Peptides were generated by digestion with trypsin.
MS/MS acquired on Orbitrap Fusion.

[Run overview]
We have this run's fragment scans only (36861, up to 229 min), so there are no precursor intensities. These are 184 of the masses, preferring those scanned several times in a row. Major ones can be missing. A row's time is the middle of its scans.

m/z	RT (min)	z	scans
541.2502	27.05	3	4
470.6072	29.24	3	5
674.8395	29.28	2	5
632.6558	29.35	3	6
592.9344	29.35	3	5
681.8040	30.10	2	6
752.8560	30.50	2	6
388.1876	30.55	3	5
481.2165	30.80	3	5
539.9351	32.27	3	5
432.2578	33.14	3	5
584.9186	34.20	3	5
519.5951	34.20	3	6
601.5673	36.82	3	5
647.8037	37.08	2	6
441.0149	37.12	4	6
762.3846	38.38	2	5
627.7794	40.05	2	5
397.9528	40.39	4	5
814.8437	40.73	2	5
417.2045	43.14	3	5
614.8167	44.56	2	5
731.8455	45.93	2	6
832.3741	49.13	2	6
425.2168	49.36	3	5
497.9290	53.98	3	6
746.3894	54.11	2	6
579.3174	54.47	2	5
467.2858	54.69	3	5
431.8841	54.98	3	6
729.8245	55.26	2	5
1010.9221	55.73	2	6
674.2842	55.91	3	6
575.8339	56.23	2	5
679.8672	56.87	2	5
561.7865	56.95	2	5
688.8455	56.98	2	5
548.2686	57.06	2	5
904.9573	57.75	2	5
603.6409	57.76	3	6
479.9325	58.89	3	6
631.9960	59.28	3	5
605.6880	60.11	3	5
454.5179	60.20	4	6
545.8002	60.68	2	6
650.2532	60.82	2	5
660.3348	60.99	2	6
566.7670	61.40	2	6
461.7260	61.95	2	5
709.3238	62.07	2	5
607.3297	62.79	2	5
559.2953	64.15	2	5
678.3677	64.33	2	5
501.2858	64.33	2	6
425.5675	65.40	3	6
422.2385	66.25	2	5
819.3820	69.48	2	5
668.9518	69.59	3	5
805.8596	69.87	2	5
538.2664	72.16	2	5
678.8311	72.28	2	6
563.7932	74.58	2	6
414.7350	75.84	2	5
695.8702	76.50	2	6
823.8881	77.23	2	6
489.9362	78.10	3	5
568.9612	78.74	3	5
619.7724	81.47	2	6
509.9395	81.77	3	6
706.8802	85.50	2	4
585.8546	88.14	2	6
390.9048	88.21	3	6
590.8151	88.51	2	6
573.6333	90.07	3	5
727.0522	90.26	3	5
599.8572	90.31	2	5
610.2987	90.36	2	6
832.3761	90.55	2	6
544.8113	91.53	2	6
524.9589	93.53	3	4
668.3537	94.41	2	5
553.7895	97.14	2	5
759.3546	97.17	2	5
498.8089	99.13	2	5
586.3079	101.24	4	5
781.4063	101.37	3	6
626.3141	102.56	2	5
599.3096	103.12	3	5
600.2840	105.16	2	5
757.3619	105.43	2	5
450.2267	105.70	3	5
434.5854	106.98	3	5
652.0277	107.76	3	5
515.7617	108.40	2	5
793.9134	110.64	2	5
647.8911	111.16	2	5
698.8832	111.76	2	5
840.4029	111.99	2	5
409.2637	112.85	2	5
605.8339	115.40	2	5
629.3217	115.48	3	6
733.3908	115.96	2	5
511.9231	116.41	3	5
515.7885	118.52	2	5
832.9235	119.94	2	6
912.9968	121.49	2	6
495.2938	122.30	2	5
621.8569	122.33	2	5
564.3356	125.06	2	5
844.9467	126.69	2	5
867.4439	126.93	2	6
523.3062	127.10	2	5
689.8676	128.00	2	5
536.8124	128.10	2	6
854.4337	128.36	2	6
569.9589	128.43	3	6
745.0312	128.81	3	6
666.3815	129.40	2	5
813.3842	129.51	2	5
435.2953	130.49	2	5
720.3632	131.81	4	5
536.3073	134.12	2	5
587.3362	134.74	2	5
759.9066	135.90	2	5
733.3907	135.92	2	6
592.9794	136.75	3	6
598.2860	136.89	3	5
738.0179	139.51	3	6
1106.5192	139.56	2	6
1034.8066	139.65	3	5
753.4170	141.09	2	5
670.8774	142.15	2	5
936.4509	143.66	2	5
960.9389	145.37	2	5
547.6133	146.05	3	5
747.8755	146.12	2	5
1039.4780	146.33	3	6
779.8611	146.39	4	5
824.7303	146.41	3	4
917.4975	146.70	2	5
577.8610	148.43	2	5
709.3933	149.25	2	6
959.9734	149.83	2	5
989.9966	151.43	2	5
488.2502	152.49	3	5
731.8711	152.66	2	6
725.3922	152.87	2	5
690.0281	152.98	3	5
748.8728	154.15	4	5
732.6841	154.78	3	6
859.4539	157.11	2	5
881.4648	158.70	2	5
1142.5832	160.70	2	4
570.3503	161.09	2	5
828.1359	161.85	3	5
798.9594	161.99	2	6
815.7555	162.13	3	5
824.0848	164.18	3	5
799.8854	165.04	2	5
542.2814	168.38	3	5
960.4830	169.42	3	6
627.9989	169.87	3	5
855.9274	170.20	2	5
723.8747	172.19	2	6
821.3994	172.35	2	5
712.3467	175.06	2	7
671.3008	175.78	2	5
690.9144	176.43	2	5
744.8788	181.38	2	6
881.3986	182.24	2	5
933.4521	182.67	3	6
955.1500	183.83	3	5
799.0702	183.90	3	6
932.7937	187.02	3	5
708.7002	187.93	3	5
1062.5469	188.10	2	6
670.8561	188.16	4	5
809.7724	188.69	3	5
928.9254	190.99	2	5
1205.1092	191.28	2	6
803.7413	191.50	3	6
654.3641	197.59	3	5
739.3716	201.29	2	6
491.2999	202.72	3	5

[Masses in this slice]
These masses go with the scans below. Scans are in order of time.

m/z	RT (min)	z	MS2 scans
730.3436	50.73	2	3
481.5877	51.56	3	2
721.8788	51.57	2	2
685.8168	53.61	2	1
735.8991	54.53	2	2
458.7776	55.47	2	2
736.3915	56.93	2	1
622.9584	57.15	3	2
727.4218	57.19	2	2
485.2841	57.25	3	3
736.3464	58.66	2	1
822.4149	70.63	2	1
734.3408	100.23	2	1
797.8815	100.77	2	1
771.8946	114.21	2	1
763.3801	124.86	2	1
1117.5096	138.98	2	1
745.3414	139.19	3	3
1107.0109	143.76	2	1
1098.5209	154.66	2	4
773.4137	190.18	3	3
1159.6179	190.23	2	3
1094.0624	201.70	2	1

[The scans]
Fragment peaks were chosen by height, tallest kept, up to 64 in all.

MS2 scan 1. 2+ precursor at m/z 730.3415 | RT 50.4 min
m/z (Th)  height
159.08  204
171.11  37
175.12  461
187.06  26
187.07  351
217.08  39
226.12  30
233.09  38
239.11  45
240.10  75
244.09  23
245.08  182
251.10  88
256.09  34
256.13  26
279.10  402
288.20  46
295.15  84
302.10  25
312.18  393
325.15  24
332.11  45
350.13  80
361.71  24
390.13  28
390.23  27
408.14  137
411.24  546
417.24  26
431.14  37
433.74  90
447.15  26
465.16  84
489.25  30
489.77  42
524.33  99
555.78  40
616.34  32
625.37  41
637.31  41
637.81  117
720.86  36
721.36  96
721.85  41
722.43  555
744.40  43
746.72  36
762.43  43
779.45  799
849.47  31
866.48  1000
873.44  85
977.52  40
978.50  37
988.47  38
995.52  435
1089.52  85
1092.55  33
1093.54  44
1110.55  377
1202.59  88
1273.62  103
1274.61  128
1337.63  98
Plausible peptides: {"GEYDESGPTIVHR": 0.99}
Peak labels:
a2: 159.08
y1: 175.12
b2: 187.07
internal-ES: 217.08
internal-DE: 245.08
internal-YD-28: 251.10
internal-GPT: 256.13
internal-YD: 279.10
y2-17: 295.15
y2: 312.18
internal-DES: 332.11
b3: 350.13
y6(2+): 361.71
internal-EYD-18: 390.13
y7(2+): 390.23
internal-EYD: 408.14
y3: 411.24
y8(2+): 433.74
b4-18: 447.15
b4: 465.16
y4: 524.33
y10(2+): 555.78
y5: 625.37
y11(2+): 637.31
y6: 722.43
y7-17: 762.43
y7: 779.45
y8: 866.48
y9-18: 977.52
y9-17: 978.50
y9: 995.52
y10-18: 1092.55
y10: 1110.55
y11: 1273.62
y11 iso1: 1274.61

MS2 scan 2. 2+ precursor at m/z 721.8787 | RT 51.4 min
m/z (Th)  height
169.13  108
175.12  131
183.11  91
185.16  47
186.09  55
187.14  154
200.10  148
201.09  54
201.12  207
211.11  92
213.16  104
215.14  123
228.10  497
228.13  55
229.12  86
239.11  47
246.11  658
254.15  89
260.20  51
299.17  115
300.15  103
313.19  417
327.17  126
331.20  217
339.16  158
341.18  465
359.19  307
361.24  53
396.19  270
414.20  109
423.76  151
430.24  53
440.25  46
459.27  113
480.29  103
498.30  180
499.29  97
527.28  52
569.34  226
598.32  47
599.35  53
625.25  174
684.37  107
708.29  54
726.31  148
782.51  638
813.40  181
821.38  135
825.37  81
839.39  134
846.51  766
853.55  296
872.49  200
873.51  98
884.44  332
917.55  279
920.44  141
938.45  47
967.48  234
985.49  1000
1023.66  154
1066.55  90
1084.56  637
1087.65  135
Plausible peptides: {"SGTIVTAEDAHTIK": 0.99}
Peak labels:
internal-VT-18: 183.11
internal-IV-28: 185.16
internal-TI-28: 187.14
internal-AE: 201.09
internal-VT: 201.12
internal-IV: 213.16
internal-TI: 215.14
b3-18: 228.10
internal-HT: 239.11
b3: 246.11
y2: 260.20
a4: 331.20
b4-18: 341.18
b4: 359.19
y3: 361.24
b5-18: 440.25
y4-18: 480.29
y4: 498.30
y5: 569.34
y6: 684.37
y7: 813.40
y8: 884.44
y9-18: 967.48
y9: 985.49
y10-18: 1066.55
y10: 1084.56

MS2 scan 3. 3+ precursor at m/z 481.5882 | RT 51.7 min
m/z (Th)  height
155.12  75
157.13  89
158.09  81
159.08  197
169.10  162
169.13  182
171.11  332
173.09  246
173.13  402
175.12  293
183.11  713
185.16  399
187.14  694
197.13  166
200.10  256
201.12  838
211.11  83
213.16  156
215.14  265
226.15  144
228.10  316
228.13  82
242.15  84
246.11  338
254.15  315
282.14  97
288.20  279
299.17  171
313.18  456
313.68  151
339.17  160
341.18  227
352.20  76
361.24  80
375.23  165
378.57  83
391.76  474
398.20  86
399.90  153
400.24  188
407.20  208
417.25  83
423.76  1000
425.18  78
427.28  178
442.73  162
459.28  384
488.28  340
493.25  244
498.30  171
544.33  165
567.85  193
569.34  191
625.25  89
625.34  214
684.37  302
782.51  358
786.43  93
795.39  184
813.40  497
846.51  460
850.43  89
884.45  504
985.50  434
The same neutral mass as scan 2, in a different charge state and at about the same time. Recurring here: that scan's b3, y3, y4, y5, y6, y7, y8 and y9.
Plausible peptides: {"SGTIVTAEDAHTIK": 0.99}
Peak labels:
b3-18: 228.10
b3: 246.11
b4-18: 341.18
internal-HTI: 352.20
y3: 361.24
y7-18(2+): 398.20
y7(2+): 407.20
internal-DAHT: 425.18
y8(2+): 442.73
y9(2+): 493.25
y4: 498.30
y5: 569.34
y6: 684.37
y7-18: 795.39
y7: 813.40
y8: 884.45
y9: 985.50

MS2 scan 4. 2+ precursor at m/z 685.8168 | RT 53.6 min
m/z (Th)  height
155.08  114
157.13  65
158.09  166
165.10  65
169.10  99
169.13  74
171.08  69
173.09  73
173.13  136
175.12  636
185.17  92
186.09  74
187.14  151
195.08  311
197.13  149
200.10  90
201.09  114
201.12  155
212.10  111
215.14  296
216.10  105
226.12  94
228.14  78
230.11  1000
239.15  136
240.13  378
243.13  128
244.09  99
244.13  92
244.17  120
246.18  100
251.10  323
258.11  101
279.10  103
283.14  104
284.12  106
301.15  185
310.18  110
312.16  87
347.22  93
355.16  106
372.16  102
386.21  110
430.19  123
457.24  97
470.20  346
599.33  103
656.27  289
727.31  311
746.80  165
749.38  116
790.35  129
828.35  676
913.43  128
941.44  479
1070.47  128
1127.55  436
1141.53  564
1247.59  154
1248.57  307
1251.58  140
Plausible peptides: {"TQAEITAADC[Carbamidomethyl]YK": 0.99}
Peak labels:
internal-TA-18: 155.08
internal-TA: 173.09
internal-IT-28: 187.14
internal-IT-18: 197.13
internal-QA: 200.10
internal-AE: 201.09
b2-18: 212.10
internal-IT: 215.14
internal-TAA-18: 226.12
b2: 230.11
internal-EI: 243.13
internal-TAA: 244.13
internal-AAD: 258.11
b3-18: 283.14
b3-17: 284.12
b3: 301.15
y2: 310.18
b4: 430.19
y3: 470.20
y5: 656.27
y6: 727.31
y7: 828.35
y8: 941.44
y9: 1070.47
y10: 1141.53
y11-18: 1251.58

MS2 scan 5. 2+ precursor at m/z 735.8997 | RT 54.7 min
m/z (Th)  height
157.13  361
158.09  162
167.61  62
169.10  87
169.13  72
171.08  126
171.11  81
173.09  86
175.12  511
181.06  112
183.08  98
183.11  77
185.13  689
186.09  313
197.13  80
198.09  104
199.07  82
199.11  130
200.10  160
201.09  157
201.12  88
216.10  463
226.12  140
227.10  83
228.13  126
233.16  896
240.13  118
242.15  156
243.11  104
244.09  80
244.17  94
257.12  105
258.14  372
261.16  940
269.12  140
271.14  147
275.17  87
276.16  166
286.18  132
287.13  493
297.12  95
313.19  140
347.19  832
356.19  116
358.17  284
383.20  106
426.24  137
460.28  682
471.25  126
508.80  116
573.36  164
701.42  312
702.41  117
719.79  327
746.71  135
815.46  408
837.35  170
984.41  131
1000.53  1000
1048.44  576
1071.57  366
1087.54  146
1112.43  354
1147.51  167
Plausible peptides: {"IATNAGQNGAIIAEK": 0.99}
Peak labels:
a2: 157.13
b2: 185.13
internal-GAI: 242.15
internal-NAG: 243.11
internal-AGQ: 257.12
y2-18: 258.14
internal-ATN-18: 269.12
y2: 276.16
b3: 286.18
internal-ATN: 287.13
y3: 347.19
internal-NGAI: 356.19
internal-ATNA: 358.17
b4-17: 383.20
y4: 460.28
b5: 471.25
y5: 573.36
y7: 701.42
y8: 815.46
y10: 1000.53
y11: 1071.57

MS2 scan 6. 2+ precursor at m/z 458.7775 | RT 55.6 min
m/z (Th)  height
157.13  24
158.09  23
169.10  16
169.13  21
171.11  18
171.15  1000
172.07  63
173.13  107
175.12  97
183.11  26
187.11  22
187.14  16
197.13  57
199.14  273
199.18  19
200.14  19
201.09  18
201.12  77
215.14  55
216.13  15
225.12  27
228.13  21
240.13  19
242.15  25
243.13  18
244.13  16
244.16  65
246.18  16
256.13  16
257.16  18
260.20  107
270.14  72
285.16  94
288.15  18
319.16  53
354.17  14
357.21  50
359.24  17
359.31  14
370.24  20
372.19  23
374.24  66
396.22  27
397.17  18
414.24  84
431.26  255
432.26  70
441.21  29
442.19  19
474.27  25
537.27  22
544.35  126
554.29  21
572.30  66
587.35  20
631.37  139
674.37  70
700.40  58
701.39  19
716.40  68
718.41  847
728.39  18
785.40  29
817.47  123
Plausible peptides: {"VVSSIGNLK": 0.99}
Peak labels:
internal-VS-18: 169.10
internal-IG: 171.11
a2: 171.15
internal-GN: 172.07
internal-SI-28: 173.13
internal-SI-18: 183.11
internal-VS: 187.11
b2: 199.14
internal-NL-28: 200.14
internal-SI: 201.12
y4(2+): 216.13
internal-NL: 228.13
y2: 260.20
internal-SSI-18: 270.14
internal-IGN: 285.16
internal-SSI: 288.15
y3-17: 357.21
internal-SIGN: 372.19
y3: 374.24
y4-17: 414.24
y4: 431.26
y5: 544.35
y6: 631.37
y7-18: 700.40
y7: 718.41
y8: 817.47

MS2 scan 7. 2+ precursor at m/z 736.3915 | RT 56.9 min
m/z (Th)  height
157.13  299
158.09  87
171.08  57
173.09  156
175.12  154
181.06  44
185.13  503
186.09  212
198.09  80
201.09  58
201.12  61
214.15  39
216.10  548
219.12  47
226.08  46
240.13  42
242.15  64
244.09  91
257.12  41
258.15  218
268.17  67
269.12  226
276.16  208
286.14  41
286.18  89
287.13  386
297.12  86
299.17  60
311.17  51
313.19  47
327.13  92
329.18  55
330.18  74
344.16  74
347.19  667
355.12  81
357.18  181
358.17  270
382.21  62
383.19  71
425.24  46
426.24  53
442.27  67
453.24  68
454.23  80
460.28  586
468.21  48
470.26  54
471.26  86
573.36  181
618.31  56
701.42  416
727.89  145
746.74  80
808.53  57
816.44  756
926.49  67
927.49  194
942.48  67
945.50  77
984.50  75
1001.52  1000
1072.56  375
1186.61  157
Compared with scan 5, this peptide measures about 0.98 Da heavier. The peaks in common include scan 5's b2, b3, b5, y2, y3, y4, y5 and y7. Moved by the same mass: that scan's y8 to 816.44, y10 to 1001.52, y11 to 1072.56.
Plausible peptides: {"IATNAGQN[Deamidated]GAIIAEK": 0.99}
Peak labels:
a2: 157.13
internal-NA-28: 158.09
internal-AT: 173.09
b2: 185.13
internal-NA: 186.09
internal-TN-18: 198.09
internal-AE: 201.09
internal-TN: 216.10
internal-GAI: 242.15
internal-QN[Deamidated]: 244.09
internal-AGQ: 257.12
y2-18: 258.15
b3-18: 268.17
internal-ATN-18: 269.12
y2: 276.16
b3: 286.18
internal-ATN: 287.13
y3-18: 329.18
internal-TNAG: 344.16
y3: 347.19
internal-N[Deamidated]GAI: 357.18
internal-ATNA: 358.17
b4-18: 382.21
b4-17: 383.19
y4-18: 442.27
b5-18: 453.24
b5-17: 454.23
y4: 460.28
b5: 471.26
y5: 573.36
y7: 701.42
prec-17(2+): 727.89
y8: 816.44
y9-18: 926.49
y9-17: 927.49
y10-17: 984.50
y10: 1001.52
y11: 1072.56
y12: 1186.61

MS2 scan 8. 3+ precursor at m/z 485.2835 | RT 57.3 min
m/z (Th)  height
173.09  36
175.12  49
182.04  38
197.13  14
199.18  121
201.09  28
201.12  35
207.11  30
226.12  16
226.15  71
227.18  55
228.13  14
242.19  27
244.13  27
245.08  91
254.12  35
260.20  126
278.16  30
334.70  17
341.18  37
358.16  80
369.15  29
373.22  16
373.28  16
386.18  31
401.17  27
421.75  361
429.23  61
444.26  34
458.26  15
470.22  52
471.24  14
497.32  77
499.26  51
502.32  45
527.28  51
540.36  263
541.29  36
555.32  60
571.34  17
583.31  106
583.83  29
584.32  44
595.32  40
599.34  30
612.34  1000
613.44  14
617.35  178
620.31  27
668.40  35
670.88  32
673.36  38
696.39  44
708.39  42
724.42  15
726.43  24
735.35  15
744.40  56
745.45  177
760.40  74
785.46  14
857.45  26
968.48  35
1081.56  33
Plausible peptides: {"ILNRDPKDEILK": 0.99}
Peak labels:
a2: 199.18
internal-PK: 226.15
b2: 227.18
internal-LN: 228.13
y2-18: 242.19
internal-KD: 244.13
internal-DE: 245.08
y2: 260.20
internal-DPK: 341.18
internal-DEI: 358.16
y6(2+): 373.22
y3: 373.28
internal-NRD: 386.18
y7(2+): 421.75
internal-PKDE: 470.22
internal-DEIL: 471.24
b4: 497.32
internal-LNRD: 499.26
y4: 502.32
b9(2+): 541.29
internal-PKDEI: 583.31
b5-17: 595.32
y5-18: 599.34
b5: 612.34
y5: 617.35
y11(2+): 670.88
internal-PKDEIL: 696.39
y6: 745.45
b9: 1081.56

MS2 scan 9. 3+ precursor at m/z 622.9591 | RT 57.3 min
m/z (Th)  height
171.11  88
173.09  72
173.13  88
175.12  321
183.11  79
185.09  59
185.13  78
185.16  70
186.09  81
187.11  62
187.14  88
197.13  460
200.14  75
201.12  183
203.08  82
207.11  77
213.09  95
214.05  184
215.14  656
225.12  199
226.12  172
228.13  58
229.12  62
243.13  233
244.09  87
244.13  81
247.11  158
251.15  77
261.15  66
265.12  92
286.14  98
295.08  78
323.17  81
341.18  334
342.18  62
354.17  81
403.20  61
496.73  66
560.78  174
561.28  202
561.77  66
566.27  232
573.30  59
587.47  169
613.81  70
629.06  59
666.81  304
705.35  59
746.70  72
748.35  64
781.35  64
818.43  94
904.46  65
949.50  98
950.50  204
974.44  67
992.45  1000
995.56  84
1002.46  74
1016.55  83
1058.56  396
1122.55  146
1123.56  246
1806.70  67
Plausible peptides: {"ELEYPDKPNTNYNNR": 0.99}
Peak labels:
y1: 175.12
a2: 215.14
b2-18: 225.12
b2: 243.13
internal-PDK: 341.18
b3-18: 354.17
y3: 403.20
y8(2+): 496.73
y9(2+): 560.78
y9(2+) iso1: 561.28
y11(2+): 666.81
y12(2+): 748.35
y6: 781.35
y8-18: 974.44
y8: 992.45

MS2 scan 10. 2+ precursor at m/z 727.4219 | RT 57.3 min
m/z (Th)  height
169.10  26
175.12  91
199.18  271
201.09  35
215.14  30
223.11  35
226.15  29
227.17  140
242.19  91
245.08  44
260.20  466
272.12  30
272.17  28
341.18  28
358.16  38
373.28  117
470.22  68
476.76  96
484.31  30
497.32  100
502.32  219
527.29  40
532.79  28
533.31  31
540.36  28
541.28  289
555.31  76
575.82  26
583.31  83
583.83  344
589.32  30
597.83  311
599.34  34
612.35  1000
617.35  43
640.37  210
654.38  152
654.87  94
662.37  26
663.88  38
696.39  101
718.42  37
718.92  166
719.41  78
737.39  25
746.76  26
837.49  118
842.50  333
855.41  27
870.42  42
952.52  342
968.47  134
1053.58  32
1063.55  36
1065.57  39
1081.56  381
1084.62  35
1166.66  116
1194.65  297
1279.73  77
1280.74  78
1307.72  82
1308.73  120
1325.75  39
The same neutral mass as scan 8, at another charge and at about the same time. Recurring here: scan 8's b4, b5, b9, b9(2+), y2, y3, y4 and y5.
Plausible peptides: {"ILNRDPKDEILK": 0.99}
Peak labels:
a2: 199.18
internal-PK: 226.15
b2: 227.17
y2-18: 242.19
internal-DE: 245.08
y2: 260.20
internal-DPK: 341.18
internal-DEI: 358.16
y3: 373.28
internal-PKDE: 470.22
b8(2+): 476.76
y4-18: 484.31
b4: 497.32
y4: 502.32
b9(2+): 541.28
internal-PKDEI: 583.31
b10-17(2+): 589.32
b10(2+): 597.83
y5-18: 599.34
b5: 612.35
y5: 617.35
y11-17(2+): 662.37
internal-PKDEIL: 696.39
prec-18(2+): 718.42
b7: 837.49
y7: 842.50
b8: 952.52
b9-18: 1063.55
b9: 1081.56
a10: 1166.66
b10: 1194.65
a11: 1279.73
a11 iso1: 1280.74
b11: 1307.72
b11 iso1: 1308.73

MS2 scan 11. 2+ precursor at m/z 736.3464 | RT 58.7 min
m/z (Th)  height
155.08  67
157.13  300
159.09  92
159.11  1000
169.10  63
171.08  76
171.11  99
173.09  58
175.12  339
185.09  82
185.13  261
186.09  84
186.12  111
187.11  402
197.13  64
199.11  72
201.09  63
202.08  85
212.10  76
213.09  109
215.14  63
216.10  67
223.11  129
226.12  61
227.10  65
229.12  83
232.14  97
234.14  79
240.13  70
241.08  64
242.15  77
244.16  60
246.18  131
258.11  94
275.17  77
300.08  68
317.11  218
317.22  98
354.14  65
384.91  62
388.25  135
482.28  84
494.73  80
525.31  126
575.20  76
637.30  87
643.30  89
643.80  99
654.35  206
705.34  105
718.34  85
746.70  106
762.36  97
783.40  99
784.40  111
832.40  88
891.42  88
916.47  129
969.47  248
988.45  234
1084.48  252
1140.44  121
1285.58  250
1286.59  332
Plausible peptides: {"SVSNDWEEHAAVK": 0.99}
Peak labels:
imm W: 159.09
a2: 159.11
b2-18: 169.10
b2: 187.11
internal-AAV: 242.15
y2: 246.18
internal-SND: 317.11
y3: 317.22
y4: 388.25
y5: 525.31
y11(2+): 643.30
y11(2+) iso1: 643.80
y6: 654.35
y7: 783.40
y8: 969.47
y9: 1084.48
y11: 1285.58
y11 iso1: 1286.59

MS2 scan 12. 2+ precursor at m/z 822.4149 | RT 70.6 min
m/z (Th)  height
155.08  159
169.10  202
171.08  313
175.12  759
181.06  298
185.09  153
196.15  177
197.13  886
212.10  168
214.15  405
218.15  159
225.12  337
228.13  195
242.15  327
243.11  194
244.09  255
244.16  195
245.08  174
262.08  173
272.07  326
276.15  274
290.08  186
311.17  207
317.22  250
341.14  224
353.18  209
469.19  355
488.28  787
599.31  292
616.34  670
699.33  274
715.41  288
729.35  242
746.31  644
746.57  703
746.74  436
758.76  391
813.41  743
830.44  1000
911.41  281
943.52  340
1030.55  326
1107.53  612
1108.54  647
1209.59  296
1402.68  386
Plausible peptides: {"QLEDQSIDVQGNAVK": 0.99}
Peak labels:
a2: 214.15
b2-17: 225.12
internal-VQ: 228.13
b2: 242.15
internal-GNA: 243.11
internal-DQ: 244.09
internal-ED: 245.08
y3: 317.22
b3-18: 353.18
b4-17: 469.19
y5: 488.28
y6-17: 599.31
y6: 616.34
y7: 715.41
prec-18(2+): 813.41
y8: 830.44
b8-18: 911.41
y9: 943.52
y10: 1030.55
y13: 1402.68

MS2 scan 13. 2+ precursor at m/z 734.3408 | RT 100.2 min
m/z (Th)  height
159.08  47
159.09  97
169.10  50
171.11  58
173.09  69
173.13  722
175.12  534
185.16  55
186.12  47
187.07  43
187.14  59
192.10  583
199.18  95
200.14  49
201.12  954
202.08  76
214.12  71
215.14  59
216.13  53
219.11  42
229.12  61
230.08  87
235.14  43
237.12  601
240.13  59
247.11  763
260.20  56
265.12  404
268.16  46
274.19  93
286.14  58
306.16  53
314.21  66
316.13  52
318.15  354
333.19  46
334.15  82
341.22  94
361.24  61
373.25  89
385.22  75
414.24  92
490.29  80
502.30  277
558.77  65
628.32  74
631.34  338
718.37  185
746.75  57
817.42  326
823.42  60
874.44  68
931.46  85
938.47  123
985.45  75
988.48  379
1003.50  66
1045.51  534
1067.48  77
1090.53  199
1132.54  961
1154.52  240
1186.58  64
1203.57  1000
Plausible peptides: {"YTASGGNWEEVVR": 0.90}
Peak labels:
internal-AS: 159.08
imm W: 159.09
internal-TA: 173.09
y1: 175.12
internal-EV-28: 201.12
internal-EV: 229.12
a2: 237.12
b2-18: 247.11
b2: 265.12
y2: 274.19
internal-WE: 316.13
b3-18: 318.15
y3: 373.25
y4: 502.30
y5: 631.34
y6: 817.42
y7: 931.46
y8: 988.48
y9: 1045.51
y10: 1132.54
y11: 1203.57

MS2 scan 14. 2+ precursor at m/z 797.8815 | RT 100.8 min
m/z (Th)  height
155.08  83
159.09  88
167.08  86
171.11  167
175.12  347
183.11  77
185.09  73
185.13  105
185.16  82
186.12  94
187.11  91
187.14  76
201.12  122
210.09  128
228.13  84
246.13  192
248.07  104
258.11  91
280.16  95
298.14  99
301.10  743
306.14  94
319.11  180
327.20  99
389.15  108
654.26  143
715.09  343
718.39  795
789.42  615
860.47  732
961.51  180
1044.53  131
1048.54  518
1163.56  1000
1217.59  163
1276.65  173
Plausible peptides: {"ASC[Carbamidomethyl]IDSTAAPEAVFR": 0.99}
Peak labels:
internal-AV: 171.11
y1: 175.12
internal-SC[Carbamidomethyl]: 248.07
internal-APE: 298.14
b3-18: 301.10
b3: 319.11
internal-C[Carbamidomethyl]ID: 389.15
y6: 718.39
y7: 789.42
y8: 860.47
y9: 961.51
y10: 1048.54
y11: 1163.56
y12: 1276.65

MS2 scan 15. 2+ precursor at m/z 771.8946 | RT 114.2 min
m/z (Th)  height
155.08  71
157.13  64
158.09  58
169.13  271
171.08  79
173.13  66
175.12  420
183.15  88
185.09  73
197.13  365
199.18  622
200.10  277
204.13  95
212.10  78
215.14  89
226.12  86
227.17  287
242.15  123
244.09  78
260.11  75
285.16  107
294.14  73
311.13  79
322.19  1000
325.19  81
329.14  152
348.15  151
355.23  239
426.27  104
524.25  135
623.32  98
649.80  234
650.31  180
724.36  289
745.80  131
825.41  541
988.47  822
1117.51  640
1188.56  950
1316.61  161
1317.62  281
Plausible peptides: {"LIQAEYTTVSDFR": 0.99}
Peak labels:
y1-17: 158.09
y1: 175.12
a2: 199.18
internal-QA: 200.10
b2: 227.17
internal-IQ: 242.15
internal-QAE-18: 311.13
y2: 322.19
internal-QAE: 329.14
b3: 355.23
b4: 426.27
y4: 524.25
y5: 623.32
y11-18(2+): 649.80
y6: 724.36
y7: 825.41
y8: 988.47
y9: 1117.51
y10: 1188.56
y11: 1316.61

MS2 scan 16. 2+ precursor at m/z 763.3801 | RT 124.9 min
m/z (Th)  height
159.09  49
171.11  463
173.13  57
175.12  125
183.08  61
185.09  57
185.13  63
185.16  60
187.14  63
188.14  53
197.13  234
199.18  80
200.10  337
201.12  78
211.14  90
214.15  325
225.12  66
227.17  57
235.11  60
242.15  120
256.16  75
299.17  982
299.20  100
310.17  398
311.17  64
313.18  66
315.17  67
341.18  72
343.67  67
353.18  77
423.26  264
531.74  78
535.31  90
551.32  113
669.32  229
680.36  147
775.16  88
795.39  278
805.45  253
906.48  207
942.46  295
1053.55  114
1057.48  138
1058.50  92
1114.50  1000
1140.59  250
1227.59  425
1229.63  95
Plausible peptides: {"VAQLGDFDEQLYK": 0.99}
Peak labels:
b2: 171.11
internal-AQ: 200.10
internal-QL-28: 214.15
internal-QL: 242.15
b3: 299.17
y2: 310.17
internal-AQL: 313.18
y3: 423.26
y4: 551.32
y11-18(2+): 669.32
y5: 680.36
y6: 795.39
y7: 942.46
y8: 1057.48
y9: 1114.50
y10: 1227.59

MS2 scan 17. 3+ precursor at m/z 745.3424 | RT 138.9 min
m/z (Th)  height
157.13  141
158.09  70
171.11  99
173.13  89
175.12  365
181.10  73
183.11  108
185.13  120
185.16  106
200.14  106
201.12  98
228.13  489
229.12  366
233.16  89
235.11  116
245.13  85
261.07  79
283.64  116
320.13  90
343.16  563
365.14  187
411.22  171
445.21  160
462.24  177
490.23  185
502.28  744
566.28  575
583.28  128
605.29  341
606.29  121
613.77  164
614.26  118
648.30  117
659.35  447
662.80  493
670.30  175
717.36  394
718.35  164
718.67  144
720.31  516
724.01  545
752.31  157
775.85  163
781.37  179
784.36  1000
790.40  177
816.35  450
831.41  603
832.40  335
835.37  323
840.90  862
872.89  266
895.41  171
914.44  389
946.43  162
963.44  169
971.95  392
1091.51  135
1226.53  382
Plausible peptides: {"GGLDFLKDDENINSQPFM[Oxidation]R with a sodium ion in place of a proton (+21.982 Da); the site is not settled": 0.75, "GGLDFLKDDENINSQP[Oxidation]FMR with a sodium ion in place of a proton (+21.982 Da) (unlocalised)": 0.15}
Too few site-determining ions to place the modification firmly.
Peak labels (top candidate):
y1-17: 158.09
y1: 175.12
a3: 200.14
b3: 228.13
y4(2+): 283.64
b4: 343.16
a5: 462.24
b5: 490.23
y4-64: 502.28
y4: 566.28
b11(2+): 613.77
y6-64: 717.36
y12-64(2+): 720.31
prec-64(3+): 724.01
y12(2+): 752.31
y6: 781.37
y13-64(2+): 784.36
y13(2+): 816.35
y7-64: 831.41
y14-64(2+): 840.90
y14(2+): 872.89
y7: 895.41
y15-64(2+): 914.44
y15(2+): 946.43
b11: 1226.53

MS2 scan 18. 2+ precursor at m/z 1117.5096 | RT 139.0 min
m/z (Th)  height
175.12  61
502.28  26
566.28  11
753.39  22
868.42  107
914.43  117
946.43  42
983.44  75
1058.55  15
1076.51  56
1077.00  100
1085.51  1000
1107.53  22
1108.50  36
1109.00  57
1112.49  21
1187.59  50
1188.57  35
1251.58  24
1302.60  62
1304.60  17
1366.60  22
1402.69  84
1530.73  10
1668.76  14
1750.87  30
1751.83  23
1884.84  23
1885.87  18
Plausible peptides: {"GGLDFLKDDENINSQPFM[Oxidation]R + a sodium ion in place of a proton (+21.982 Da) (site open)": 0.35, "GGLDFLKDDENINSQP[Oxidation]FMR with a sodium ion in place of a proton (+21.982 Da) (unlocalised)": 0.05, "anything else": 0.60}
Too few site-determining ions to place the modification firmly.
Peak labels (top candidate):
y1: 175.12
y4-64: 502.28
y4: 566.28
b7: 753.39
b8: 868.42
b9: 983.44
prec-64(2+): 1085.51
prec-18(2+): 1108.50
prec-17(2+): 1109.00
b10: 1112.49
y10: 1251.58
y11-64: 1302.60
y11: 1366.60
b15: 1668.76

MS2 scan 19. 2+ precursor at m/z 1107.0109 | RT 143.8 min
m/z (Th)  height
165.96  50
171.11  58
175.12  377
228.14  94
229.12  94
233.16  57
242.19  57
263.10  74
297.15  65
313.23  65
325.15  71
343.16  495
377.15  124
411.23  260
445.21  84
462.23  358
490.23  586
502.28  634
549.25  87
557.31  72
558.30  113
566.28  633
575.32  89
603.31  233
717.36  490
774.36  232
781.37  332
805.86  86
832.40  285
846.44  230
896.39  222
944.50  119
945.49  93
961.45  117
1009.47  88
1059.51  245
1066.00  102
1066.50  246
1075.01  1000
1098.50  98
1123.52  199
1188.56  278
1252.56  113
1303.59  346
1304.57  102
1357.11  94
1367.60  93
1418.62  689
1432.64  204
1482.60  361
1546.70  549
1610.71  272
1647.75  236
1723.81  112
Plausible peptides: {"GGLDFLKDDENIN[Deamidated]SQPFM[Oxidation]R": 0.80, "GGLDFLKDDENIN[Deamidated]SQP[Oxidation]FMR": 0.15}
Too few site-determining ions to place the modification firmly.
Peak labels (top candidate):
internal-GL: 171.11
y1: 175.12
b3: 228.14
internal-LD: 229.12
internal-LK: 242.19
internal-DF: 263.10
b4-18: 325.15
b4: 343.16
a5: 462.23
b5: 490.23
y4-64: 502.28
y4-17: 549.25
y4: 566.28
b6: 603.31
y6-64: 717.36
y6: 781.37
y13(2+): 805.86
y7-64: 832.40
b8: 846.44
y7: 896.39
b9: 961.45
y8: 1009.47
prec-64(2+): 1075.01
prec-17(2+): 1098.50
y9: 1123.52
y10-64: 1188.56
y10: 1252.56
y11-64: 1303.59
y11: 1367.60
y12-64: 1418.62
b13: 1432.64
y12: 1482.60
y13: 1610.71
b15: 1647.75
y14: 1723.81

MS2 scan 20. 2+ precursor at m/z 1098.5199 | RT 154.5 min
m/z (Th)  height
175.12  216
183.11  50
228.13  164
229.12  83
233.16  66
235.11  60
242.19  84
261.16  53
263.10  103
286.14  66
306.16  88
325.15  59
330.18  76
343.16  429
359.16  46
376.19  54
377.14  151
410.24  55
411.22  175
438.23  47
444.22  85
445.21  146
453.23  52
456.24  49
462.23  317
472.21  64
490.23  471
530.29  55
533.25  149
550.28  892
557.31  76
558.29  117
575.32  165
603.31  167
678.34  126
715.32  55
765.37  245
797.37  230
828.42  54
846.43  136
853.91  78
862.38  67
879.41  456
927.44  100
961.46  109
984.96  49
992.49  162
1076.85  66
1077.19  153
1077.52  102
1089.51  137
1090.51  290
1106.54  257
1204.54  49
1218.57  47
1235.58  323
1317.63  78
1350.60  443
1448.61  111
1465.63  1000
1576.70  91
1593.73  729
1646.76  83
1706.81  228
Plausible peptides: {"GGLDFLKDDENINSQPFMR": 0.99}
Peak labels:
y1: 175.12
b3: 228.13
internal-LD: 229.12
internal-FL-28: 233.16
internal-DF-28: 235.11
internal-LK: 242.19
internal-FL: 261.16
internal-DF: 263.10
internal-GLD: 286.14
y2: 306.16
b4-18: 325.15
b4: 343.16
internal-KDD: 359.16
internal-LDF: 376.19
y3: 453.23
a5: 462.23
b5-18: 472.21
b5: 490.23
y4-17: 533.25
y4: 550.28
a6: 575.32
b6: 603.31
y5: 678.34
y6: 765.37
y13(2+): 797.37
b8-18: 828.42
b8: 846.43
y14(2+): 853.91
y7-17: 862.38
y7: 879.41
y15(2+): 927.44
b9: 961.46
y16(2+): 984.96
y8: 992.49
prec-18(2+): 1089.51
b10: 1090.51
y9: 1106.54
b11: 1204.54
y10: 1235.58
b12: 1317.63
y11: 1350.60
y12-17: 1448.61
y12: 1465.63
y13-17: 1576.70
y13: 1593.73
b15: 1646.76
y14: 1706.81

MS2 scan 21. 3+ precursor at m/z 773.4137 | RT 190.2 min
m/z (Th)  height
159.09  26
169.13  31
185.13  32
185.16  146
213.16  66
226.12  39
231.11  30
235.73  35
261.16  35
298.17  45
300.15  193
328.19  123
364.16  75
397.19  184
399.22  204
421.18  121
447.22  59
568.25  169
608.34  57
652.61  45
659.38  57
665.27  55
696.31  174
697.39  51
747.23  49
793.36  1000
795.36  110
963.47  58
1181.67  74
Plausible peptides: {"VIDALFPVTLGGTAAVPGAFGC[Carbamidomethyl]GK": 0.90}
Peak labels:
internal-AL: 185.13
a2: 185.16
b2: 213.16
internal-PGA: 226.12
internal-LF: 261.16
internal-PVT: 298.17
internal-IDA: 300.15
b3: 328.19
y3: 364.16
y8(2+): 397.19
b4: 399.22
y4: 421.18
internal-DALF: 447.22
y5: 568.25
b6: 659.38
y7: 696.31
y8: 793.36
y10: 963.47

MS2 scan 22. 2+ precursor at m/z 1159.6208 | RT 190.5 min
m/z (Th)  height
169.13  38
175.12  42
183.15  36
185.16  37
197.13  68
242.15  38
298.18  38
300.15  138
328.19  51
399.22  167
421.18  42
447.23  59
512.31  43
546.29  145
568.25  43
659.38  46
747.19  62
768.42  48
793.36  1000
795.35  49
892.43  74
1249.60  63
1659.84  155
The same neutral mass as scan 21, at another charge and at about the same time. The peaks in common include that scan's b3, b4, b6, y4, y5 and y8.
Plausible peptides: {"VIDALFPVTLGGTAAVPGAFGC[Carbamidomethyl]GK": 0.90}
Peak labels:
internal-PV-28: 169.13
a2: 185.16
internal-PV: 197.13
internal-AAV: 242.15
internal-PVT: 298.18
internal-IDA: 300.15
b3: 328.19
b4: 399.22
y4: 421.18
b5: 512.31
y5: 568.25
b6: 659.38
y8: 793.36
y9: 892.43
y14: 1249.60
y18: 1659.84

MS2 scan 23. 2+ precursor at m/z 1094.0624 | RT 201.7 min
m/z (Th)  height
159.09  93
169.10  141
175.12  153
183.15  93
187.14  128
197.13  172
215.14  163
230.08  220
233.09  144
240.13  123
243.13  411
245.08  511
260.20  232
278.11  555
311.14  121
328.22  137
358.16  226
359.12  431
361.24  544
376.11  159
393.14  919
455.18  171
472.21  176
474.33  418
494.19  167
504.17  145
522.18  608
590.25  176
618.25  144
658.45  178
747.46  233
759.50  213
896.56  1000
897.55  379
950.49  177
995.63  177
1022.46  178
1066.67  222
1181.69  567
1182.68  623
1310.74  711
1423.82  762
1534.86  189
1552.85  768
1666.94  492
Plausible peptides: {"YNDELELEDAVHTALLTLK": 0.99}
Peak labels:
internal-LT-28: 187.14
internal-LT-18: 197.13
internal-LT: 215.14
internal-ND: 230.08
internal-EL: 243.13
internal-DE: 245.08
y2: 260.20
b2: 278.11
internal-LLT: 328.22
internal-DEL: 358.16
internal-NDE: 359.12
y3: 361.24
b3-17: 376.11
b3: 393.14
internal-NDEL: 472.21
y4: 474.33
a4: 494.19
b4-18: 504.17
b4: 522.18
b5-17: 618.25
y6: 658.45
y7: 759.50
y8: 896.56
y9: 995.63
y10: 1066.67
y11: 1181.69
y11 iso1: 1182.68
y12: 1310.74
y13: 1423.82
y14-18: 1534.86
y14: 1552.85

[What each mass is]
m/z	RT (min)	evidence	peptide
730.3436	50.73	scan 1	GEYDESGPTIVHR
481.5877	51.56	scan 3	SGTIVTAEDAHTIK
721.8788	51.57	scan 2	SGTIVTAEDAHTIK
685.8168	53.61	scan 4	TQAEITAADC[Carbamidomethyl]YK
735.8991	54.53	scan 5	IATNAGQNGAIIAEK
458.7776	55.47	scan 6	VVSSIGNLK
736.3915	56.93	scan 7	IATNAGQN[Deamidated]GAIIAEK
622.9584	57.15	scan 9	ELEYPDKPNTNYNNR
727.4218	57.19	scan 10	ILNRDPKDEILK
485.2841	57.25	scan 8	ILNRDPKDEILK
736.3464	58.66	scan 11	SVSNDWEEHAAVK
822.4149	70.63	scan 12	QLEDQSIDVQGNAVK
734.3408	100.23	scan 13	YTASGGNWEEVVR
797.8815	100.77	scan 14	ASC[Carbamidomethyl]IDSTAAPEAVFR
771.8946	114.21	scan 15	LIQAEYTTVSDFR
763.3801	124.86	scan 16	VAQLGDFDEQLYK
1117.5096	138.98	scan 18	GGLDFLKDDENINSQPFM[Oxidation]R with a sodium ion in place of a proton (+21.982 Da); the site is not settled (only a guess)
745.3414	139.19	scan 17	GGLDFLKDDENINSQPFM[Oxidation]R, carrying a sodium ion in place of a proton (+21.982 Da) at an undetermined site (site uncertain)
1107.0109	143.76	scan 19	GGLDFLKDDENIN[Deamidated]SQPFM[Oxidation]R (site uncertain)
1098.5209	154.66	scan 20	GGLDFLKDDENINSQPFMR
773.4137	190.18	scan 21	VIDALFPVTLGGTAAVPGAFGC[Carbamidomethyl]GK
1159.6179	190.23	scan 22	VIDALFPVTLGGTAAVPGAFGC[Carbamidomethyl]GK
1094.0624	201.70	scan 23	YNDELELEDAVHTALLTLK